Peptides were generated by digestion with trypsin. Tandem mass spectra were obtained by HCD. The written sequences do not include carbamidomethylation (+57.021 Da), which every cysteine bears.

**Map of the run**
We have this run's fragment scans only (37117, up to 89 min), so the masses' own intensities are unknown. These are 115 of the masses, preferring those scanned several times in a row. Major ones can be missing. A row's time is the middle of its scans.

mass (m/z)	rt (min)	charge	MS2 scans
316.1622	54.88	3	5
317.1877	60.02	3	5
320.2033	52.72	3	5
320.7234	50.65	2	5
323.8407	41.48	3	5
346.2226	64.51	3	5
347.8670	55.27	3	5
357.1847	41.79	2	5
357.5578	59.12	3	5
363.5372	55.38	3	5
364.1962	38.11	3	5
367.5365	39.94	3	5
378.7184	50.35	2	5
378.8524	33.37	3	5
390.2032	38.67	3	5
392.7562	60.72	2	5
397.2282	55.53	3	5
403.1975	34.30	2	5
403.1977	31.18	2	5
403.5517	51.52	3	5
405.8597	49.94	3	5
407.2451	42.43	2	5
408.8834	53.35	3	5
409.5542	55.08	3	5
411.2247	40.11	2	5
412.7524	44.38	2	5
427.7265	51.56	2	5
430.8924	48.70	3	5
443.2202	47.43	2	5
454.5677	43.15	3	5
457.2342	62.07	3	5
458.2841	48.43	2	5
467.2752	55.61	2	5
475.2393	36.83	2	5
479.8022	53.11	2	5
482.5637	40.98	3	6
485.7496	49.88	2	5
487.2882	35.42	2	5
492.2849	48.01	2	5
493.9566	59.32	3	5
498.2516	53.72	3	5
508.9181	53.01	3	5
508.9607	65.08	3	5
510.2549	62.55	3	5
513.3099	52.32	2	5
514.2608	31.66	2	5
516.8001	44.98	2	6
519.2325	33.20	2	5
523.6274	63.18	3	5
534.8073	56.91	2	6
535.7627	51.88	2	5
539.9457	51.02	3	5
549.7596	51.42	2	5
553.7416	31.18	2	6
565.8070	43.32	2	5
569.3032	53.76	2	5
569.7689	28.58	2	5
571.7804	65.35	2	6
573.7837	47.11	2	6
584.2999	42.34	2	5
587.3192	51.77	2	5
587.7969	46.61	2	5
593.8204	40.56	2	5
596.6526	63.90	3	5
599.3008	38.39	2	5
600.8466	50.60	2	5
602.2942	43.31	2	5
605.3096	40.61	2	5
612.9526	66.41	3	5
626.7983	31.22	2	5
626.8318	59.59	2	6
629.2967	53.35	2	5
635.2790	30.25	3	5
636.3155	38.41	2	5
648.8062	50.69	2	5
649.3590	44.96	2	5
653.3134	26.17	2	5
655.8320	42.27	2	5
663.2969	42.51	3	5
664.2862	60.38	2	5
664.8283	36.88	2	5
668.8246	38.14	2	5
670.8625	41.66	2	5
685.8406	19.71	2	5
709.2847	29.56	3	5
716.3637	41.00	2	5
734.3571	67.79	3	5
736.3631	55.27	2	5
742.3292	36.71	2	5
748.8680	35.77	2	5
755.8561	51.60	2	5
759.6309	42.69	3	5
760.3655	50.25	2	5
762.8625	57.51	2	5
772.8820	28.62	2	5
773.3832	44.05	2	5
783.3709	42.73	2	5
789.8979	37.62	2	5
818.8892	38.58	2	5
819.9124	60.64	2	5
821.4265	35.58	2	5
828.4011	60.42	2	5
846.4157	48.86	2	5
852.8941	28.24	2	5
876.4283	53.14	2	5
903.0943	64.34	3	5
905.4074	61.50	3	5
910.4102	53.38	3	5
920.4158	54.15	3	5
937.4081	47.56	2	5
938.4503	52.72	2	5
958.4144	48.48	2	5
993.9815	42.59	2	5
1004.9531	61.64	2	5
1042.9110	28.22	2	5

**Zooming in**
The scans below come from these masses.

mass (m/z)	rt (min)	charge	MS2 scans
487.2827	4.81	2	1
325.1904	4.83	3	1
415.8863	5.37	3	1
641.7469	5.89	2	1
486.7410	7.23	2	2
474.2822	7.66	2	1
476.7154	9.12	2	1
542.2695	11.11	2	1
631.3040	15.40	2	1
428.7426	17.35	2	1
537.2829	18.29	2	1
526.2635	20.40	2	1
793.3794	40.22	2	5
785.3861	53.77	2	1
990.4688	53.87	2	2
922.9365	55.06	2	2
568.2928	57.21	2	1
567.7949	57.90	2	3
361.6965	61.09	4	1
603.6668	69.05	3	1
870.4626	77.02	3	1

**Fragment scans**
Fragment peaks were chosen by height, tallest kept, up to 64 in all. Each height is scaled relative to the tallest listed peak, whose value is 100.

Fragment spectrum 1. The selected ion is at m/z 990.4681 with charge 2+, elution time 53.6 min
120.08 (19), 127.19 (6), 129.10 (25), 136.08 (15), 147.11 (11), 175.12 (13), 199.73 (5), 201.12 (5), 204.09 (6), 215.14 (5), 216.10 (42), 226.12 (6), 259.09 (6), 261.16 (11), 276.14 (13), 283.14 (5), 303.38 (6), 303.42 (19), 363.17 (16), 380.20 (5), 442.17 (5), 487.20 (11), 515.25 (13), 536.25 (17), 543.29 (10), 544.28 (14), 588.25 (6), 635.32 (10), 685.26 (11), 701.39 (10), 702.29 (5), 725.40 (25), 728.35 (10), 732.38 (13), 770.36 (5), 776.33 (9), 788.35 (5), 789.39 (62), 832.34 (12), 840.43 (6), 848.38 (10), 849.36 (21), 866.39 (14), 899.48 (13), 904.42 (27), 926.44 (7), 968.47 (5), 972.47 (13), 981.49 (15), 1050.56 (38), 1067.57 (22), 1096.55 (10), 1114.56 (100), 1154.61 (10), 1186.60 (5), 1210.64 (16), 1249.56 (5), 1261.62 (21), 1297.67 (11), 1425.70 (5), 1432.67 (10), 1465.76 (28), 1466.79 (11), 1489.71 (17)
Fragment annotation: 147.11 is y1, 261.16 is y2, 536.25 is y4, 635.32 is y5, 732.38 is y6, 789.39 is y7, 904.42 is y8, 1114.56 is y10, 1261.62 is y11, 1432.67 is y13, 1489.71 is y14, 216.10 is b2, 363.17 is b3, 866.39 is b8, 129.10 is y1-H2O, 725.40 is y7-CH4SO, 840.43 is y8-CH4SO, 1050.56 is y10-CH4SO, 1096.55 is y10-H2O, 588.25 is b6-NH3, 702.29 is b7-NH3, 848.38 is b8-H2O, 849.36 is b8-NH3, 276.14 is FQ internal, 120.08 is imm F
Sequences that fit:
* TNFQGGNFPIDGPVM[+15.9949]QNK (99%)

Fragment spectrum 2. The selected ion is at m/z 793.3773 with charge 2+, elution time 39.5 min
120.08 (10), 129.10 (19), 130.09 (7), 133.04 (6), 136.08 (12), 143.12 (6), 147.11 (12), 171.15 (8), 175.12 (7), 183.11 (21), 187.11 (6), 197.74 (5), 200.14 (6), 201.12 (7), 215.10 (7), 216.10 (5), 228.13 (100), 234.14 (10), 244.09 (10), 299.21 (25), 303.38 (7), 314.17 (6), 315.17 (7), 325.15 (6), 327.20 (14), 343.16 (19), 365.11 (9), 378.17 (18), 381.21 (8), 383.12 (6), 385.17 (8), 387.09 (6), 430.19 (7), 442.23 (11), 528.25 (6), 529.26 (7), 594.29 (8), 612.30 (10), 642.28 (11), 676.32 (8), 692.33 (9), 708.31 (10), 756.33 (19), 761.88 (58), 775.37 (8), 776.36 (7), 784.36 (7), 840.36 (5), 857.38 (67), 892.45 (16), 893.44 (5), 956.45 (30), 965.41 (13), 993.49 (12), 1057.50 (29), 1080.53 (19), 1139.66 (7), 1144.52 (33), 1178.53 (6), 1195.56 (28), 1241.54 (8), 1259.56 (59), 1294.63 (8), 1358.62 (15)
Fragment annotation: 147.11 is y1, 234.14 is y2, 381.21 is y3, 528.25 is y4, 642.28 is y5, 756.33 is y6, 857.38 is y7, 956.45 is y8, 1057.50 is y9, 1144.52 is y10, 1259.56 is y11, 1358.62 is y12, 228.13 is b3, 327.20 is b4, 442.23 is b5, 529.26 is b6, 129.10 is y1-H2O, 130.09 is y1-NH3, 692.33 is y6-CH4SO, 840.36 is y7-NH3, 892.45 is y8-CH4SO, 993.49 is y9-CH4SO, 1080.53 is y10-CH4SO, 1195.56 is y11-CH4SO, 1241.54 is y11-H2O, 1294.63 is y12-CH4SO, 612.30 is b7-H2O, 200.14 is a3, 299.21 is a4, 183.11 is TV-H2O internal, 187.11 is VD-CO internal, 201.12 is TV internal, 215.10 is VD internal, 216.10 is TN internal, 314.17 is VVD internal, 315.17 is VTN internal, 120.08 is imm F
Sequences that fit:
* AGVVDSTVTNNM[+15.9949]FSK (99%)

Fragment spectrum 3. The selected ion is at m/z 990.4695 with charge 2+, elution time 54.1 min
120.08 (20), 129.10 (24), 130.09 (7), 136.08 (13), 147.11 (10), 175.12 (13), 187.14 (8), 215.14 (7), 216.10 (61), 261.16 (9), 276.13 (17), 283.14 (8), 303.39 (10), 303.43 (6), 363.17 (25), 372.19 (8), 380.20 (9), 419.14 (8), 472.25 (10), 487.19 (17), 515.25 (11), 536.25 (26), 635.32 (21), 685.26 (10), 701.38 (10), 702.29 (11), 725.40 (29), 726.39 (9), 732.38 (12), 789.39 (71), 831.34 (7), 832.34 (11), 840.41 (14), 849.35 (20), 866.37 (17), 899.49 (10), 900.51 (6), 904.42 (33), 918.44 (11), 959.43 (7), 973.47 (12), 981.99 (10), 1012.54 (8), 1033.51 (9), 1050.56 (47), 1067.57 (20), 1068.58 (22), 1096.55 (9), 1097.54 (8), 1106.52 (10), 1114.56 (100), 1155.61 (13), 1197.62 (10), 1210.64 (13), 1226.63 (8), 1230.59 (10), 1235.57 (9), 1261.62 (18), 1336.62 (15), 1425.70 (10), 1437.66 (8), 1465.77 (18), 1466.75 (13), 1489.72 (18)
Same precursor as scan 1 and at about the same time. The peaks in common include scan 1's y4, y5, y6, y7, y8, y10, y11 and y14.
Fragment annotation: 147.11 is y1, 261.16 is y2, 536.25 is y4, 635.32 is y5, 732.38 is y6, 789.39 is y7, 904.42 is y8, 1114.56 is y10, 1261.62 is y11, 1489.72 is y14, 216.10 is b2, 363.17 is b3, 866.37 is b8, 129.10 is y1-H2O, 130.09 is y1-NH3, 372.19 is y3-NH3, 472.25 is y4-CH4SO, 725.40 is y7-CH4SO, 1050.56 is y10-CH4SO, 1096.55 is y10-H2O, 1097.54 is y10-NH3, 1197.62 is y11-CH4SO, 1425.70 is y14-CH4SO, 702.29 is b7-NH3, 849.35 is b8-NH3, 276.13 is FQ internal, 120.08 is imm F
Sequences that fit:
* TNFQGGNFPIDGPVM[+15.9949]QNK (99%)

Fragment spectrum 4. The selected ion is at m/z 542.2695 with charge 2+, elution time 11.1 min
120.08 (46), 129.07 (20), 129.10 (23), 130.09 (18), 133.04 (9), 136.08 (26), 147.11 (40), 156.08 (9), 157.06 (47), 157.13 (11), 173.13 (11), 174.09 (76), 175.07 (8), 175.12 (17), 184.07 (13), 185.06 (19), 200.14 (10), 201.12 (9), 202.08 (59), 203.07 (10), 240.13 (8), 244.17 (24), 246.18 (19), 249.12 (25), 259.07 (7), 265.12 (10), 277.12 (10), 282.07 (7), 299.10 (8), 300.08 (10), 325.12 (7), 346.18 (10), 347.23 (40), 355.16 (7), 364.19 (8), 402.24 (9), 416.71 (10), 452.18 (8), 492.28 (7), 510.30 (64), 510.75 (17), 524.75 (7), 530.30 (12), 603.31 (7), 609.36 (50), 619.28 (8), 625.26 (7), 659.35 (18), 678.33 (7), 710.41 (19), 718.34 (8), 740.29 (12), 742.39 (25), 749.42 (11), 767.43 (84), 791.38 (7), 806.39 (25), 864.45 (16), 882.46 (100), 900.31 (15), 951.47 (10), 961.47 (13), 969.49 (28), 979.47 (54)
Fragment annotation: 147.11 is y1, 246.18 is y2, 347.23 is y3, 510.30 is y4, 609.36 is y5, 710.41 is y6, 767.43 is y7, 882.46 is y8, 969.49 is y9, 202.08 is b2, 129.10 is y1-H2O, 130.09 is y1-NH3, 492.28 is y4-H2O, 749.42 is y7-H2O, 864.45 is y8-H2O, 184.07 is b2-H2O, 185.06 is b2-NH3, 299.10 is b3-H2O, 300.08 is b3-NH3, 174.09 is a2, 173.13 is TV-CO internal, 175.07 is SD-CO internal, 201.12 is TV internal, 203.07 is SD internal, 265.12 is YT internal, 346.18 is TVY-H2O internal, 364.19 is TVY internal, 136.08 is imm Y
Sequences that fit:
* NSDGTVYTVK (99%)
Likely co-fragmented peptide: FEM[+15.9949]EQNLR/2 at m/z 541.75, with 175.12 is y1, 277.12 is b2, 402.24 is y3, 530.30 is y4, 659.35 is y5, 806.39 is y6

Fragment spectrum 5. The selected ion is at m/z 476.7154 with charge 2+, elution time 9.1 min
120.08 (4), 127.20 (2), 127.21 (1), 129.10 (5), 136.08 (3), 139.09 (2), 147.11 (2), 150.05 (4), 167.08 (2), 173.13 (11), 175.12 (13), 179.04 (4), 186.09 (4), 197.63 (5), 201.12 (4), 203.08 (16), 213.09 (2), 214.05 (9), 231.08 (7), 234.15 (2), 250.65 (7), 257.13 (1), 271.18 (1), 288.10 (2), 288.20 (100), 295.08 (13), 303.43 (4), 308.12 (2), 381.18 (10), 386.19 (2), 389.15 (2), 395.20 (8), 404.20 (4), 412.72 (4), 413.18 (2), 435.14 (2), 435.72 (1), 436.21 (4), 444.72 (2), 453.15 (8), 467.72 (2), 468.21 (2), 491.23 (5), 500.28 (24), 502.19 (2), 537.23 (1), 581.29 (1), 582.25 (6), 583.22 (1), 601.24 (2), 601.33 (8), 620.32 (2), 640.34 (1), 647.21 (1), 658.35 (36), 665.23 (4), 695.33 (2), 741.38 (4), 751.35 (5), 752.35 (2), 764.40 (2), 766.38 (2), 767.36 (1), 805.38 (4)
Fragment annotation: 175.12 is y1, 288.20 is y2, 500.28 is y4, 250.65 is y4 2+, 601.33 is y5, 658.35 is y6, 805.38 is y7, 295.08 is b2, 453.15 is b4, 665.23 is b6, 271.18 is y2-NH3, 640.34 is y6-H2O, 231.08 is b2-CH4SO, 288.10 is b3-CH4SO, 389.15 is b4-CH4SO, 435.14 is b4-H2O, 647.21 is b6-H2O, 444.72 is p-CH4SO 2+, 468.21 is p-NH3 2+, 213.09 is PD internal
Sequences that fit:
* M[+15.9949]M[+15.9949]GTPDIR (99%)

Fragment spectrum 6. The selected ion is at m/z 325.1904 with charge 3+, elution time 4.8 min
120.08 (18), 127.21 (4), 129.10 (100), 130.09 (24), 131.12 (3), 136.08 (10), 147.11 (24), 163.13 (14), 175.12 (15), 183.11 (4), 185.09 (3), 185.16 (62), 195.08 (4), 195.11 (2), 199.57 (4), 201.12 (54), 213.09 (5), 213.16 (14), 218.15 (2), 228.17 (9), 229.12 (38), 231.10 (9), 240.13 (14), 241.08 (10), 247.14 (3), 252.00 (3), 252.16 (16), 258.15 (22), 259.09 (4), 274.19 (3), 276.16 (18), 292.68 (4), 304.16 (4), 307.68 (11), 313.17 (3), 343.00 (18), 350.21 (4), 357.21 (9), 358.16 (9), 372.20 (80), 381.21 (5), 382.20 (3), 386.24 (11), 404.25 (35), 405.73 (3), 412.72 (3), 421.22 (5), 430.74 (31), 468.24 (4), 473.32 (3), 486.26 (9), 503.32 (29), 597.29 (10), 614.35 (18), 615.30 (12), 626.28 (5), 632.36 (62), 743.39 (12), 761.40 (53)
Fragment annotation: 147.11 is y1, 276.16 is y2, 404.25 is y3, 503.32 is y4, 252.16 is y4 2+, 632.36 is y5, 761.40 is y6, 381.21 is y6 2+, 430.74 is y7 2+, 213.16 is b2, 129.10 is y1-H2O, 130.09 is y1-NH3, 258.15 is y2-H2O, 386.24 is y3-H2O, 614.35 is y5-H2O, 307.68 is y5-H2O 2+, 743.39 is y6-H2O, 372.20 is y6-H2O 2+, 185.16 is a2, 201.12 is VE-CO internal, 228.17 is VK internal, 229.12 is VE internal, 231.10 is EE-CO internal, 241.08 is EE-H2O internal, 259.09 is EE internal, 357.21 is EVK internal, 358.16 is VEE internal, 486.26 is EEVK internal
Sequences that fit:
* LVEEVKEK (99%)

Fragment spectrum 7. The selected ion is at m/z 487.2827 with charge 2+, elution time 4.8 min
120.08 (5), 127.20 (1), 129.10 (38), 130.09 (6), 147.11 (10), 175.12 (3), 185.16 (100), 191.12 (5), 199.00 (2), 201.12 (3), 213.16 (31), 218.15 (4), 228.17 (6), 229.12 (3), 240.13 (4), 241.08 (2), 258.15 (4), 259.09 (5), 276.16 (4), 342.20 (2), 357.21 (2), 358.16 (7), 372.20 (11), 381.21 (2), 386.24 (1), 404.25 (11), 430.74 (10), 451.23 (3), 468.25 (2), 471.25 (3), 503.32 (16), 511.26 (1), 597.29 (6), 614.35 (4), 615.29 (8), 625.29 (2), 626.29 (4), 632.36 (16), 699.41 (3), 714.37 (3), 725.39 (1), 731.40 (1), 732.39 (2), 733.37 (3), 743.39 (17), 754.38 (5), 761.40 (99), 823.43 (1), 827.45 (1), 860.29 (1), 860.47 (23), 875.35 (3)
The same neutral mass as scan 6, at another charge and at about the same time. Shared peaks include that scan's y1, y2, y3, y4, y5, y6, y6 2+ and y7 2+.
Fragment annotation: 147.11 is y1, 276.16 is y2, 404.25 is y3, 503.32 is y4, 632.36 is y5, 761.40 is y6, 381.21 is y6 2+, 860.47 is y7, 430.74 is y7 2+, 213.16 is b2, 342.20 is b3, 471.25 is b4, 827.45 is b7, 129.10 is y1-H2O, 130.09 is y1-NH3, 258.15 is y2-H2O, 386.24 is y3-H2O, 614.35 is y5-H2O, 743.39 is y6-H2O, 372.20 is y6-H2O 2+, 185.16 is a2, 201.12 is VE-CO internal, 228.17 is VK internal, 229.12 is VE internal, 241.08 is EE-H2O internal, 259.09 is EE internal, 358.16 is VEE internal
Sequences that fit:
* LVEEVKEK (99%)

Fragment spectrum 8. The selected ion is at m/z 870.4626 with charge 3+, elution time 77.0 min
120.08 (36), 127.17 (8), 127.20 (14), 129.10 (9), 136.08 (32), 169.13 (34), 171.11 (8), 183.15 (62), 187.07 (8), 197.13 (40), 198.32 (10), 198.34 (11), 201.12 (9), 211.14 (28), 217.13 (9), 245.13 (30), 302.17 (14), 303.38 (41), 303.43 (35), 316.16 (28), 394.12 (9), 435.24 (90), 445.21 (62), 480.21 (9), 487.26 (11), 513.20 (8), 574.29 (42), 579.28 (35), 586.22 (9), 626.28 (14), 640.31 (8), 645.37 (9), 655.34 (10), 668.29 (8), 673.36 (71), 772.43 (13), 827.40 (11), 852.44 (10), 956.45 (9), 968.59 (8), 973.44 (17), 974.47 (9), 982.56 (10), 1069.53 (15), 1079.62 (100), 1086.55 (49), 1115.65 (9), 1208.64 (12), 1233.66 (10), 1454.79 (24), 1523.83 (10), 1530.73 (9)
Fragment annotation: 487.26 is y4, 574.29 is y5, 673.36 is y6, 772.43 is y7, 435.24 is y8 2+, 982.56 is y9, 1079.62 is y10, 1523.83 is y14, 1086.55 is b10, 1530.73 is b14, 655.34 is y6-H2O, 827.40 is b8-NH3, 956.45 is b9-NH3, 1069.53 is b10-NH3, 169.13 is PV-CO internal, 183.15 is IP-CO internal, 197.13 is PV internal, 211.14 is IP internal, 217.13 is PF-CO internal, 245.13 is PF internal, 316.16 is PFA internal, 445.21 is PFAE internal, 120.08 is imm F, 136.08 is imm Y
Sequences that fit:
* EAYNGPVIEIPFAEPIPVVSPSQR (90%)

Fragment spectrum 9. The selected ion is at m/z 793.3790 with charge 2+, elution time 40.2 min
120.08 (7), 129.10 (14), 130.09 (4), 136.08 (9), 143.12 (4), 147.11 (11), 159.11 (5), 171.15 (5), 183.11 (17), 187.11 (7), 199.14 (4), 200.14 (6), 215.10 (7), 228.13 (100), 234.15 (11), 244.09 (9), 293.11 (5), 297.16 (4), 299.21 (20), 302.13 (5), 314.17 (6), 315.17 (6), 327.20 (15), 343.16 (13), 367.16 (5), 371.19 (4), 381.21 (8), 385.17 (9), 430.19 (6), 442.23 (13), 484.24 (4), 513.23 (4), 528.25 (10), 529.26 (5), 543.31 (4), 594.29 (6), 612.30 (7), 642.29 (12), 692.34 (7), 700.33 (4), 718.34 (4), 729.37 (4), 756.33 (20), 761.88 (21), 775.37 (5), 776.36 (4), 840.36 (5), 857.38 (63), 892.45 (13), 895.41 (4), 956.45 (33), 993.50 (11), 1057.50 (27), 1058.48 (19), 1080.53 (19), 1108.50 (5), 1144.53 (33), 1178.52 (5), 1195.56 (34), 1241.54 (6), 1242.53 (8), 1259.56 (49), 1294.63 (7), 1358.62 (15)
The same precursor as scan 2. The peaks in common include that scan's y5, y6, y7, y8, y9, y10, y11 and y12.
Fragment annotation: 147.11 is y1, 234.15 is y2, 381.21 is y3, 528.25 is y4, 642.29 is y5, 756.33 is y6, 857.38 is y7, 956.45 is y8, 1057.50 is y9, 1144.53 is y10, 1259.56 is y11, 1358.62 is y12, 228.13 is b3, 327.20 is b4, 442.23 is b5, 529.26 is b6, 129.10 is y1-H2O, 130.09 is y1-NH3, 692.34 is y6-CH4SO, 840.36 is y7-NH3, 892.45 is y8-CH4SO, 993.50 is y9-CH4SO, 1080.53 is y10-CH4SO, 1195.56 is y11-CH4SO, 1241.54 is y11-H2O, 1242.53 is y11-NH3, 1294.63 is y12-CH4SO, 612.30 is b7-H2O, 200.14 is a3, 299.21 is a4, 171.15 is VV-CO internal, 187.11 is VD-CO internal, 199.14 is VV internal, 215.10 is VD internal, 297.16 is VTN-H2O internal, 302.13 is VDS internal, 314.17 is VVD internal, 315.17 is VTN internal, 371.19 is GVVD internal, 120.08 is imm F
Sequences that fit:
* AGVVDSTVTNNM[+15.9949]FSK (99%)

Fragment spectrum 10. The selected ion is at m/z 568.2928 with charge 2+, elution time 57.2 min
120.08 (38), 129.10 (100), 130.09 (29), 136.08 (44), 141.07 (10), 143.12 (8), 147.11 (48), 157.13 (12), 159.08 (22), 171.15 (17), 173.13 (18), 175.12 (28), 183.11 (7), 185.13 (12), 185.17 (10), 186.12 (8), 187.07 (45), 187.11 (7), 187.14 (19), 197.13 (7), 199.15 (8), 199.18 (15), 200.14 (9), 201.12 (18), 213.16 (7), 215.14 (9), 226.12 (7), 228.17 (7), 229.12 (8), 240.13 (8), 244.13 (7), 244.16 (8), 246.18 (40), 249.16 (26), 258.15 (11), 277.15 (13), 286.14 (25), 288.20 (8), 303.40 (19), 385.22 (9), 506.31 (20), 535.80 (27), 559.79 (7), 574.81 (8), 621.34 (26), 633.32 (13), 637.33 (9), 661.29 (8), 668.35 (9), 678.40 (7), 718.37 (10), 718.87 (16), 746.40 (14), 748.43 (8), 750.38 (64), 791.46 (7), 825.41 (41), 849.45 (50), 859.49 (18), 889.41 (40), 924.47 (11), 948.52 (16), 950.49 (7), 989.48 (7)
Fragment annotation: 175.12 is y1, 288.20 is y2, 506.31 is y4, 621.34 is y5, 750.38 is y6, 849.45 is y7, 948.52 is y8, 187.07 is b2, 286.14 is b3, 159.08 is a2, 258.15 is a3, 120.08 is imm F
Sequences that fit:
* GEVVEDFAIR at M+1 (99%)

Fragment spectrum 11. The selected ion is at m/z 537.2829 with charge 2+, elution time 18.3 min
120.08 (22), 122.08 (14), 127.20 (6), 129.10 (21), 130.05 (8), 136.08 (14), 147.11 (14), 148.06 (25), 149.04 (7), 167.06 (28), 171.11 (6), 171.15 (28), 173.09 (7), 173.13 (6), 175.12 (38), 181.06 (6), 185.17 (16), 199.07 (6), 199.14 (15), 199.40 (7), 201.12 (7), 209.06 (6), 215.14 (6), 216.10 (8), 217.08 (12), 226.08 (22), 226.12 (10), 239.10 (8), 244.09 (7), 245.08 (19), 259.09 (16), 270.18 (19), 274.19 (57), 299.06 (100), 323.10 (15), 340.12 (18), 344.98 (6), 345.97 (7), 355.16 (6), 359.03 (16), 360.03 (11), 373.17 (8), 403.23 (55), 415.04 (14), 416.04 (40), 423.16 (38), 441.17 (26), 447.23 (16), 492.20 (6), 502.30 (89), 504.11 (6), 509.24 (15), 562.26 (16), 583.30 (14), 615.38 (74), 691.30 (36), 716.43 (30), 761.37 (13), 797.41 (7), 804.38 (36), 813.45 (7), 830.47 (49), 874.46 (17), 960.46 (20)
Fragment annotation: 175.12 is y1, 274.19 is y2, 403.23 is y3, 502.30 is y4, 615.38 is y5, 716.43 is y6, 830.47 is y7, 244.09 is b2, 226.08 is b2-H2O, 340.12 is b3-H2O, 441.17 is b4-H2O, 216.10 is a2
Sequences that fit:
* ENNTLVEVR (99%)

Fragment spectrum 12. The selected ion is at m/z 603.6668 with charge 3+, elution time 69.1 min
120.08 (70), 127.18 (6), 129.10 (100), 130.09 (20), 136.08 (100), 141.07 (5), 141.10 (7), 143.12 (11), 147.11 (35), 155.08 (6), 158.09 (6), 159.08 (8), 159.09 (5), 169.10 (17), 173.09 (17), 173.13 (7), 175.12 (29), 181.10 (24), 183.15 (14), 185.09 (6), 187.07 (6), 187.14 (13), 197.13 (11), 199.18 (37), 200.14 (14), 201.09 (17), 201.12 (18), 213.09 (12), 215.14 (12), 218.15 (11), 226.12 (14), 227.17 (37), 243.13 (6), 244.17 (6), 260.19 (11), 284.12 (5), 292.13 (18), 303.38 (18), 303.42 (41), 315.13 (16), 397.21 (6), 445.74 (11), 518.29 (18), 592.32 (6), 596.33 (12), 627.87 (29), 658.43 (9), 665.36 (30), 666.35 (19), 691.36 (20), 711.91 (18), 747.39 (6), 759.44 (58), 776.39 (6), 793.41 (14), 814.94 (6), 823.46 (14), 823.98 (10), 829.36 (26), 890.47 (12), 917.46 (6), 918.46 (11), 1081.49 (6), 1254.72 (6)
Fragment annotation: 147.11 is y1, 260.19 is y2, 1254.72 is y11, 627.87 is y11 2+, 711.91 is y13 2+, 201.09 is b2, 315.13 is b3, 129.10 is y1-H2O, 130.09 is y1-NH3, 173.09 is a2
Sequences that fit:
* AENAPAPDLEVAIKELK at M+1 (85%)
* other (15%)

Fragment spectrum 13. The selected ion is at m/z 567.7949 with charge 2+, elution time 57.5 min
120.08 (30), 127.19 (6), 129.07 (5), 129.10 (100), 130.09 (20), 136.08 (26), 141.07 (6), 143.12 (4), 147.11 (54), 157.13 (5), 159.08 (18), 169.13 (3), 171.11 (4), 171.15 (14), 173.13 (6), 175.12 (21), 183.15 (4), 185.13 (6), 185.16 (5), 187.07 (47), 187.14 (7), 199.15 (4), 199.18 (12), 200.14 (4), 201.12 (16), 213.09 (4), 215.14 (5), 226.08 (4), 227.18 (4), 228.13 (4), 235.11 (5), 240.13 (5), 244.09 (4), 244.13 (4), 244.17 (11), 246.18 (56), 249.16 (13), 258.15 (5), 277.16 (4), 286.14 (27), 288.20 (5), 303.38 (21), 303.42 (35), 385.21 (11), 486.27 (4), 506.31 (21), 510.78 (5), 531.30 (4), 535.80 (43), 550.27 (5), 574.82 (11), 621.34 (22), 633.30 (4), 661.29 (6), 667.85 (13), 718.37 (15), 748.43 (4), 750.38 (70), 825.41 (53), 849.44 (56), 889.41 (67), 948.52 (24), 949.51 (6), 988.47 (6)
Fragment annotation: 175.12 is y1, 288.20 is y2, 506.31 is y4, 621.34 is y5, 750.38 is y6, 849.44 is y7, 948.52 is y8, 187.07 is b2, 286.14 is b3, 385.21 is b4, 159.08 is a2, 258.15 is a3, 120.08 is imm F
Sequences that fit:
* GEVVEDFAIR (95%)

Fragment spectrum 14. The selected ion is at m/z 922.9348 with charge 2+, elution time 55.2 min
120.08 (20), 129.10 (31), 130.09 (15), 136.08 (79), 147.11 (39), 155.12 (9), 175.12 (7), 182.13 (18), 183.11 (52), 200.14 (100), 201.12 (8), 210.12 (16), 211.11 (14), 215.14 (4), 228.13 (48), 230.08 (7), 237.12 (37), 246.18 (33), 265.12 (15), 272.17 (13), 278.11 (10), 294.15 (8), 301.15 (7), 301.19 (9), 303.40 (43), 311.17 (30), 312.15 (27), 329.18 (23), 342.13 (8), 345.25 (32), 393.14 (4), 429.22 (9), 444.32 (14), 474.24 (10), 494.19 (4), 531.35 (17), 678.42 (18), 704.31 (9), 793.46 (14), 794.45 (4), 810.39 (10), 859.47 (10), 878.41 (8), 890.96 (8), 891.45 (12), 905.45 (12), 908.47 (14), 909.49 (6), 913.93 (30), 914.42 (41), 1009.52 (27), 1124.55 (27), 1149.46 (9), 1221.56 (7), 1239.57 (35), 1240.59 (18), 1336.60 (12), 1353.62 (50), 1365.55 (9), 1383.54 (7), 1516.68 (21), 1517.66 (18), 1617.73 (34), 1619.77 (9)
Fragment annotation: 147.11 is y1, 246.18 is y2, 345.25 is y3, 444.32 is y4, 531.35 is y5, 678.42 is y6, 908.47 is y8, 1009.52 is y9, 1124.55 is y10, 1239.57 is y11, 1353.62 is y12, 1516.68 is y13, 1617.73 is y14, 228.13 is b2, 329.18 is b3, 129.10 is y1-H2O, 130.09 is y1-NH3, 891.45 is y8-NH3, 1221.56 is y11-H2O, 1336.60 is y12-NH3, 210.12 is b2-H2O, 211.11 is b2-NH3, 311.17 is b3-H2O, 312.15 is b3-NH3, 474.24 is b4-H2O, 1383.54 is b12-H2O, 200.14 is a2, 301.19 is a3, 913.93 is p-H2O 2+, 914.42 is p-NH3 2+, 183.11 is VT-H2O internal, 201.12 is VT internal, 230.08 is ND internal, 237.12 is TY-CO internal, 265.12 is TY internal, 278.11 is YN internal, 393.14 is YND internal, 494.19 is TYND internal, 120.08 is imm F, 136.08 is imm Y
Sequences that fit:
* QVTYNDDTDDFSVVVK (99%)

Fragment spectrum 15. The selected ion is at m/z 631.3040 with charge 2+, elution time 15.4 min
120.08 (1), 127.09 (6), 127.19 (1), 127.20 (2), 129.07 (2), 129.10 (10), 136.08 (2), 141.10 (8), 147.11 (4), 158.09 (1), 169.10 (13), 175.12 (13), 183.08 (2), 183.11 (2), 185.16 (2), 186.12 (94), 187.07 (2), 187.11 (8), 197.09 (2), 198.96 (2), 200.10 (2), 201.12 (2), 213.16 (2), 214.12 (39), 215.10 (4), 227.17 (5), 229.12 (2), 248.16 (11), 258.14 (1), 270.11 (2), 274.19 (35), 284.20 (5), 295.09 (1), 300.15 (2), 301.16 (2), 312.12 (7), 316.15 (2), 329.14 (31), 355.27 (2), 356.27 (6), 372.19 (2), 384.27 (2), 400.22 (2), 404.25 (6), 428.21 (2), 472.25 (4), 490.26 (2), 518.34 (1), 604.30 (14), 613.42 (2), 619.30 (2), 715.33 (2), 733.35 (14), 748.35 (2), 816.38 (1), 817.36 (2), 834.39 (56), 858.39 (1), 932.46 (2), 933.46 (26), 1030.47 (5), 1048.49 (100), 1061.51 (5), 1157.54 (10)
Fragment annotation: 175.12 is y1, 274.19 is y2, 490.26 is y4, 604.30 is y5, 733.35 is y6, 834.39 is y7, 933.46 is y8, 1048.49 is y9, 214.12 is b2, 329.14 is b3, 428.21 is b4, 158.09 is y1-NH3, 472.25 is y4-H2O, 715.33 is y6-H2O, 816.38 is y7-H2O, 817.36 is y7-NH3, 1030.47 is y9-H2O, 197.09 is b2-NH3, 312.12 is b3-NH3, 186.12 is a2, 400.22 is a4, 183.11 is VT-H2O internal, 187.11 is VD-CO internal, 201.12 is VT internal, 215.10 is VD internal, 316.15 is DVT internal
Sequences that fit:
* NVDVTENTDVR (99%)

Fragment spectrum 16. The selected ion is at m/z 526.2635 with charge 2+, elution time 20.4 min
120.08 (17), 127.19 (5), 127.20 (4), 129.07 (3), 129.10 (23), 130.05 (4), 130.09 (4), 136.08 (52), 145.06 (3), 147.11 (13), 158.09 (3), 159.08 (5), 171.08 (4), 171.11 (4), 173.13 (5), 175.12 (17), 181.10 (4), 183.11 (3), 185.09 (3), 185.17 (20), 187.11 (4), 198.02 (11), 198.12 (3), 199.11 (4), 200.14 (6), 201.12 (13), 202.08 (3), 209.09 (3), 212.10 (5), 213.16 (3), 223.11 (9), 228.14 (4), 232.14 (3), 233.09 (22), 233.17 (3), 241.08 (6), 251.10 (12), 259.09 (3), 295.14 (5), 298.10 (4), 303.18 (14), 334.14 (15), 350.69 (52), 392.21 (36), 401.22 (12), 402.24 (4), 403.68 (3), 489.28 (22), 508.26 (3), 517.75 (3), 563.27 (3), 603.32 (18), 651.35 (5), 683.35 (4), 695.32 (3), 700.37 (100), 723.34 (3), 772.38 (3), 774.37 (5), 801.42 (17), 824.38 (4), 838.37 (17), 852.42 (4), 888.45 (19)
Fragment annotation: 175.12 is y1, 232.14 is y2, 303.18 is y3, 402.24 is y4, 489.28 is y5, 603.32 is y6, 700.37 is y7, 350.69 is y7 2+, 801.42 is y8, 401.22 is y8 2+, 888.45 is y9, 251.10 is b2, 158.09 is y1-NH3, 683.35 is y7-NH3, 392.21 is y8-H2O 2+, 233.09 is b2-H2O, 334.14 is b3-H2O, 223.11 is a2, 517.75 is p-NH3 2+, 129.07 is AG internal, 171.11 is VA internal, 181.10 is TP-H2O internal, 187.11 is SV internal, 199.11 is TP internal, 202.08 is NS internal, 212.10 is PN internal, 228.14 is VAG internal, 136.08 is imm Y
Sequences that fit:
* YSTPNSVAGR (99%)

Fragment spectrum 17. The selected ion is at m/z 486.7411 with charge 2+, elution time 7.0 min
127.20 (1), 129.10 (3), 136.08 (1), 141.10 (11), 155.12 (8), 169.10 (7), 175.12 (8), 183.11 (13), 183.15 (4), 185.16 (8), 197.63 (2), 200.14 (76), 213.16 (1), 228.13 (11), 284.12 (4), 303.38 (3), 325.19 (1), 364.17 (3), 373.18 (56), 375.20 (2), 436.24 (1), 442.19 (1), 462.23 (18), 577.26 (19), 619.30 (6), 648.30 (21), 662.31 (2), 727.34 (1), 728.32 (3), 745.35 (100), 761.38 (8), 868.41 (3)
Fragment annotation: 175.12 is y1, 375.20 is y3, 462.23 is y4, 577.26 is y5, 648.30 is y6, 745.35 is y7, 373.18 is y7 2+, 228.13 is b2, 325.19 is b3, 727.34 is y7-H2O, 728.32 is y7-NH3, 364.17 is y7-H2O 2+, 200.14 is a2, 141.10 is PA-CO internal, 169.10 is PA internal, 284.12 is PAD internal, 442.19 is PADSA internal
Sequences that fit:
* NLPADSAER (98%)

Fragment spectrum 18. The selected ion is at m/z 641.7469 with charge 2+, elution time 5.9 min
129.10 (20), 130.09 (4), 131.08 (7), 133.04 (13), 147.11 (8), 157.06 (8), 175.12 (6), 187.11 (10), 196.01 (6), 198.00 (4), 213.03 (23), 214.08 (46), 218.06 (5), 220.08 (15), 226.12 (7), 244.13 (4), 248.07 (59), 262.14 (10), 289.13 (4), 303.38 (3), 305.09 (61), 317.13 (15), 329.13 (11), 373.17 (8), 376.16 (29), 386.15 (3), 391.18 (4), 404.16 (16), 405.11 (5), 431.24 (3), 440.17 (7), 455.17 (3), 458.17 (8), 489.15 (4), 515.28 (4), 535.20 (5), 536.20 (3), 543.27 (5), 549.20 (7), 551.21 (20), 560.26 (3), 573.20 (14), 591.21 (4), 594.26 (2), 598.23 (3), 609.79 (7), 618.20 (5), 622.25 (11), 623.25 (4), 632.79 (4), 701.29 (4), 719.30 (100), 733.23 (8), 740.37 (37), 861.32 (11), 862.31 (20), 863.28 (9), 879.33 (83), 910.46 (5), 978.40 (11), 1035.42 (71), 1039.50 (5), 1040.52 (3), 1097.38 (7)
Fragment annotation: 147.11 is y1, 262.14 is y2, 391.18 is y3, 551.21 is y4, 622.25 is y5, 719.30 is y6, 879.33 is y7, 440.17 is y7 2+, 978.40 is y8, 1035.42 is y9, 598.23 is y10 2+, 248.07 is b2, 305.09 is b3, 404.16 is b4, 129.10 is y1-H2O, 130.09 is y1-NH3, 244.13 is y2-H2O, 373.17 is y3-H2O, 701.29 is y6-H2O, 861.32 is y7-H2O, 862.31 is y7-NH3, 386.15 is b4-H2O, 220.08 is a2, 376.16 is a4, 218.06 is CG internal, 317.13 is CGV internal, 329.13 is CPA internal, 405.11 is CED internal, 458.17 is PACE internal, 489.15 is CPAC internal, 573.20 is PACED internal, 133.04 is imm C(cam)
Sequences that fit:
* SCGVCPACEDK (99%)

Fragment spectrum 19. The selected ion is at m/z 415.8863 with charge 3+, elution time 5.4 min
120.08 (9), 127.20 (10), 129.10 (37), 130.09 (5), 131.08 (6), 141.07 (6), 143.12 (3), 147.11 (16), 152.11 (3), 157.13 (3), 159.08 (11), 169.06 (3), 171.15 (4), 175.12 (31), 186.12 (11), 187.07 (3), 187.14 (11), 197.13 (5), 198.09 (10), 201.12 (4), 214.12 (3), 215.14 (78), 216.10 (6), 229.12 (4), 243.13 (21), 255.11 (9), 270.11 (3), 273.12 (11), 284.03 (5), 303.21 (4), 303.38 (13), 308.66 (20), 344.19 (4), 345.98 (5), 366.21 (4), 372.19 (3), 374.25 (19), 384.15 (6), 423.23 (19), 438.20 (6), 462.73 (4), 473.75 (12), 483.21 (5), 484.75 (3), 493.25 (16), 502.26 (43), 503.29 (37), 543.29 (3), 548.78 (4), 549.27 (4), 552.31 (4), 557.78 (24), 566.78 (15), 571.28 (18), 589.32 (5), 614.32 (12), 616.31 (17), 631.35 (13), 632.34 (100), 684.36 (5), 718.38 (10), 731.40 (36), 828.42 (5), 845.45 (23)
Fragment annotation: 175.12 is y1, 303.21 is y2, 374.25 is y3, 503.29 is y4, 632.34 is y5, 731.40 is y6, 366.21 is y6 2+, 845.45 is y7, 423.23 is y7 2+, 473.75 is y8 2+, 502.26 is y9 2+, 566.78 is y10 2+, 243.13 is b2, 828.42 is y7-NH3, 493.25 is y9-H2O 2+, 557.78 is y10-H2O 2+, 215.14 is a2, 131.08 is GT-CO internal, 141.07 is GT-H2O internal, 159.08 is GT internal, 169.06 is EG-H2O internal, 186.12 is NV-CO internal, 187.07 is EG internal, 201.12 is VE-CO internal, 214.12 is NV internal, 216.10 is TN internal, 229.12 is VE internal, 255.11 is GTN-H2O internal, 273.12 is GTN internal, 372.19 is GTNV internal
Sequences that fit:
* LEGTNVEEAKR (99%)

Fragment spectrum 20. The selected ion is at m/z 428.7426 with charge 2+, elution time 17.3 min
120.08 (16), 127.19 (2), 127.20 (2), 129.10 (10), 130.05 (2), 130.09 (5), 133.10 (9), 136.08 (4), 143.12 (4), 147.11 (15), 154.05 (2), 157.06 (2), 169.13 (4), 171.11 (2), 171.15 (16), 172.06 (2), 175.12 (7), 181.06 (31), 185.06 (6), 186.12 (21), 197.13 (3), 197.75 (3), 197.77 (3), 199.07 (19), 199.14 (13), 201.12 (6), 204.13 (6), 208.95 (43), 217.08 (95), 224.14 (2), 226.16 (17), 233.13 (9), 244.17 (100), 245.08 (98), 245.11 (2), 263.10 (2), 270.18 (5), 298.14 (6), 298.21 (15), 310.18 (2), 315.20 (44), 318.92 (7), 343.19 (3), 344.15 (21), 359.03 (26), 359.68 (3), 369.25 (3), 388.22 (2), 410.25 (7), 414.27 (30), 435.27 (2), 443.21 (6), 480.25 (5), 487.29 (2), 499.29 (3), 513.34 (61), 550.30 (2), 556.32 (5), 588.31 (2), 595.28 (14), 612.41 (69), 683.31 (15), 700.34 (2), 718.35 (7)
Fragment annotation: 147.11 is y1, 244.17 is y2, 315.20 is y3, 414.27 is y4, 513.34 is y5, 612.41 is y6, 245.08 is b2, 344.15 is b3, 443.21 is b4, 129.10 is y1-H2O, 130.09 is y1-NH3, 226.16 is y2-H2O, 217.08 is a2, 143.12 is VA-CO internal, 171.11 is VA internal, 171.15 is VV-CO internal, 199.14 is VV internal, 270.18 is VVA internal, 298.21 is VVV internal, 369.25 is VVVA internal
Sequences that fit:
* DEVVVAPK (99%)

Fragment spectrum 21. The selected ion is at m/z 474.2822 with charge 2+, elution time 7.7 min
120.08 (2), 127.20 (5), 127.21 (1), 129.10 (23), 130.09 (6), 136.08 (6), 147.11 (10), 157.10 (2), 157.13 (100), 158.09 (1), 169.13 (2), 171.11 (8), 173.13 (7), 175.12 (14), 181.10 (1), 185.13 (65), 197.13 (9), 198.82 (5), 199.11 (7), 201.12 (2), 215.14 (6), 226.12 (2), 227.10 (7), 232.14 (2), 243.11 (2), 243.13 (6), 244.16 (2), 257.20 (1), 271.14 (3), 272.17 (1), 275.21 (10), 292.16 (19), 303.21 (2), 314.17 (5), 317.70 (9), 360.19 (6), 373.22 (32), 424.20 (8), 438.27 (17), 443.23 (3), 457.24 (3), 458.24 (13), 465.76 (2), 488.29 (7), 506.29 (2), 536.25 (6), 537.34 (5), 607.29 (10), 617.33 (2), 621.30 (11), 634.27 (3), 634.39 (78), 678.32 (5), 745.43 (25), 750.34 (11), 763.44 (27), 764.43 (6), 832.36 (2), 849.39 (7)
Fragment annotation: 147.11 is y1, 275.21 is y2, 438.27 is y3, 537.34 is y4, 634.39 is y5, 317.70 is y5 2+, 763.44 is y6, 185.13 is b2, 314.17 is b3, 129.10 is y1-H2O, 130.09 is y1-NH3, 257.20 is y2-H2O, 745.43 is y6-H2O, 373.22 is y6-H2O 2+, 157.13 is a2, 169.13 is PV-CO internal, 197.13 is PV internal, 199.11 is EP-CO internal, 215.14 is LE-CO internal, 227.10 is EP internal, 243.13 is LE internal, 292.16 is YK internal, 360.19 is PVY internal, 488.29 is PVYK internal, 136.08 is imm Y
Sequences that fit:
* ALEPVYKK (99%)

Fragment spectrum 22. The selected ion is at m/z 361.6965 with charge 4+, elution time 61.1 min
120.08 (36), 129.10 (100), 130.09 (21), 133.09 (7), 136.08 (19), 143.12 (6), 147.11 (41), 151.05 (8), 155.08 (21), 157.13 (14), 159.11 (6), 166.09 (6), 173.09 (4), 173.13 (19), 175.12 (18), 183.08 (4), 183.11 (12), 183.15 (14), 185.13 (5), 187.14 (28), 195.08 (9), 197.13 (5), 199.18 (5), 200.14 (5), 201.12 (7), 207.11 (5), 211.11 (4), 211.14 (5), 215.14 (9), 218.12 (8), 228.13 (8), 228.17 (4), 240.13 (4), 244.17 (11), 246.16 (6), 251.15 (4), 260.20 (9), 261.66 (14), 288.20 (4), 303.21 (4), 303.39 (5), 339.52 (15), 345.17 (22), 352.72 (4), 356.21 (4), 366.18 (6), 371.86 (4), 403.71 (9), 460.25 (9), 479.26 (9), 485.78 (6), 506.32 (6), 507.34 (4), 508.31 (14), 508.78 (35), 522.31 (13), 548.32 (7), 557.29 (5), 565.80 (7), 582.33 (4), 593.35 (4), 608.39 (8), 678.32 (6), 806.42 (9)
Fragment annotation: 147.11 is y1, 218.12 is y3 2+, 678.32 is y5, 806.42 is y6, 403.71 is y6 2+, 460.25 is y7 2+, 508.78 is y8 2+, 339.52 is y8 3+, 565.80 is y9 2+, 129.10 is y1-H2O, 130.09 is y1-NH3, 557.29 is y9-NH3 2+, 183.08 is b2-H2O, 173.09 is a2, 582.33 is PIKQD internal
Sequences that fit:
* EALNPIKQDCKK (99%)

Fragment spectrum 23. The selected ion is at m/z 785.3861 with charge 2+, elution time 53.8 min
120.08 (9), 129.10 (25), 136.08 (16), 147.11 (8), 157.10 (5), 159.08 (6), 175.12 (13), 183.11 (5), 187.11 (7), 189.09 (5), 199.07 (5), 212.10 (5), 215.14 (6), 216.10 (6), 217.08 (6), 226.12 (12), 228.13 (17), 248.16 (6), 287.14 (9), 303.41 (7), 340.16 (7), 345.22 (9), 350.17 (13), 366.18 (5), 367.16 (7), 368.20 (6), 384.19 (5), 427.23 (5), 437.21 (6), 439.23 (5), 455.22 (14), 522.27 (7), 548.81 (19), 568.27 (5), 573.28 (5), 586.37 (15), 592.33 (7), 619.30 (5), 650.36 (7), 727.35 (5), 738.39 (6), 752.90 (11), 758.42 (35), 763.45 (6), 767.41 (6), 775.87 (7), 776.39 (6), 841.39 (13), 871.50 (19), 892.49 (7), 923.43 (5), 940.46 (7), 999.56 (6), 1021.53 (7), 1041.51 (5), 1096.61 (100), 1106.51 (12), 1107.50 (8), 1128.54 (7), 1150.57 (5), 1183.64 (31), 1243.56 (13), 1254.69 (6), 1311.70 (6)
Compared with scan 2, this peptide measures about 15.98 Da lighter. Recurring here: that scan's b3 and y1. Shifted by that mass: that scan's y7 to 841.39, y8 to 940.46, y9 to 1041.51, y10 to 1128.54, y11 to 1243.56.
Fragment annotation: 147.11 is y1, 841.39 is y7, 940.46 is y8, 1041.51 is y9, 1128.54 is y10, 1243.56 is y11, 228.13 is b3, 129.10 is y1-H2O, 923.43 is y8-NH3, 120.08 is imm F
Sequences that fit:
* AGVVDSTVTNNMFSK (90%)

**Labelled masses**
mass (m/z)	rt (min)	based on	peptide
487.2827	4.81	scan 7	LVEEVKEK
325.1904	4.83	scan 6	LVEEVKEK
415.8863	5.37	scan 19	LEGTNVEEAKR
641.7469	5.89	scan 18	SCGVCPACEDK
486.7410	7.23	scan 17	NLPADSAER
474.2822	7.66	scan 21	ALEPVYKK
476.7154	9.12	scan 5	M[+15.9949]M[+15.9949]GTPDIR
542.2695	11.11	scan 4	NSDGTVYTVK
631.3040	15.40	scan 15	NVDVTENTDVR
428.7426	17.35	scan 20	DEVVVAPK
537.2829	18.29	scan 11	ENNTLVEVR
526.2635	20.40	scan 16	YSTPNSVAGR
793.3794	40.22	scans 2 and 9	AGVVDSTVTNNM[+15.9949]FSK
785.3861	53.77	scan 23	AGVVDSTVTNNMFSK
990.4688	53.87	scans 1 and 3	TNFQGGNFPIDGPVM[+15.9949]QNK
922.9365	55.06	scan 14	QVTYNDDTDDFSVVVK
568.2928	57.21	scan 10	GEVVEDFAIR at M+1
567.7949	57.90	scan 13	GEVVEDFAIR
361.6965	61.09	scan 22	EALNPIKQDCKK
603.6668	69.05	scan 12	AENAPAPDLEVAIKELK at M+1
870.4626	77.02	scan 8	EAYNGPVIEIPFAEPIPVVSPSQR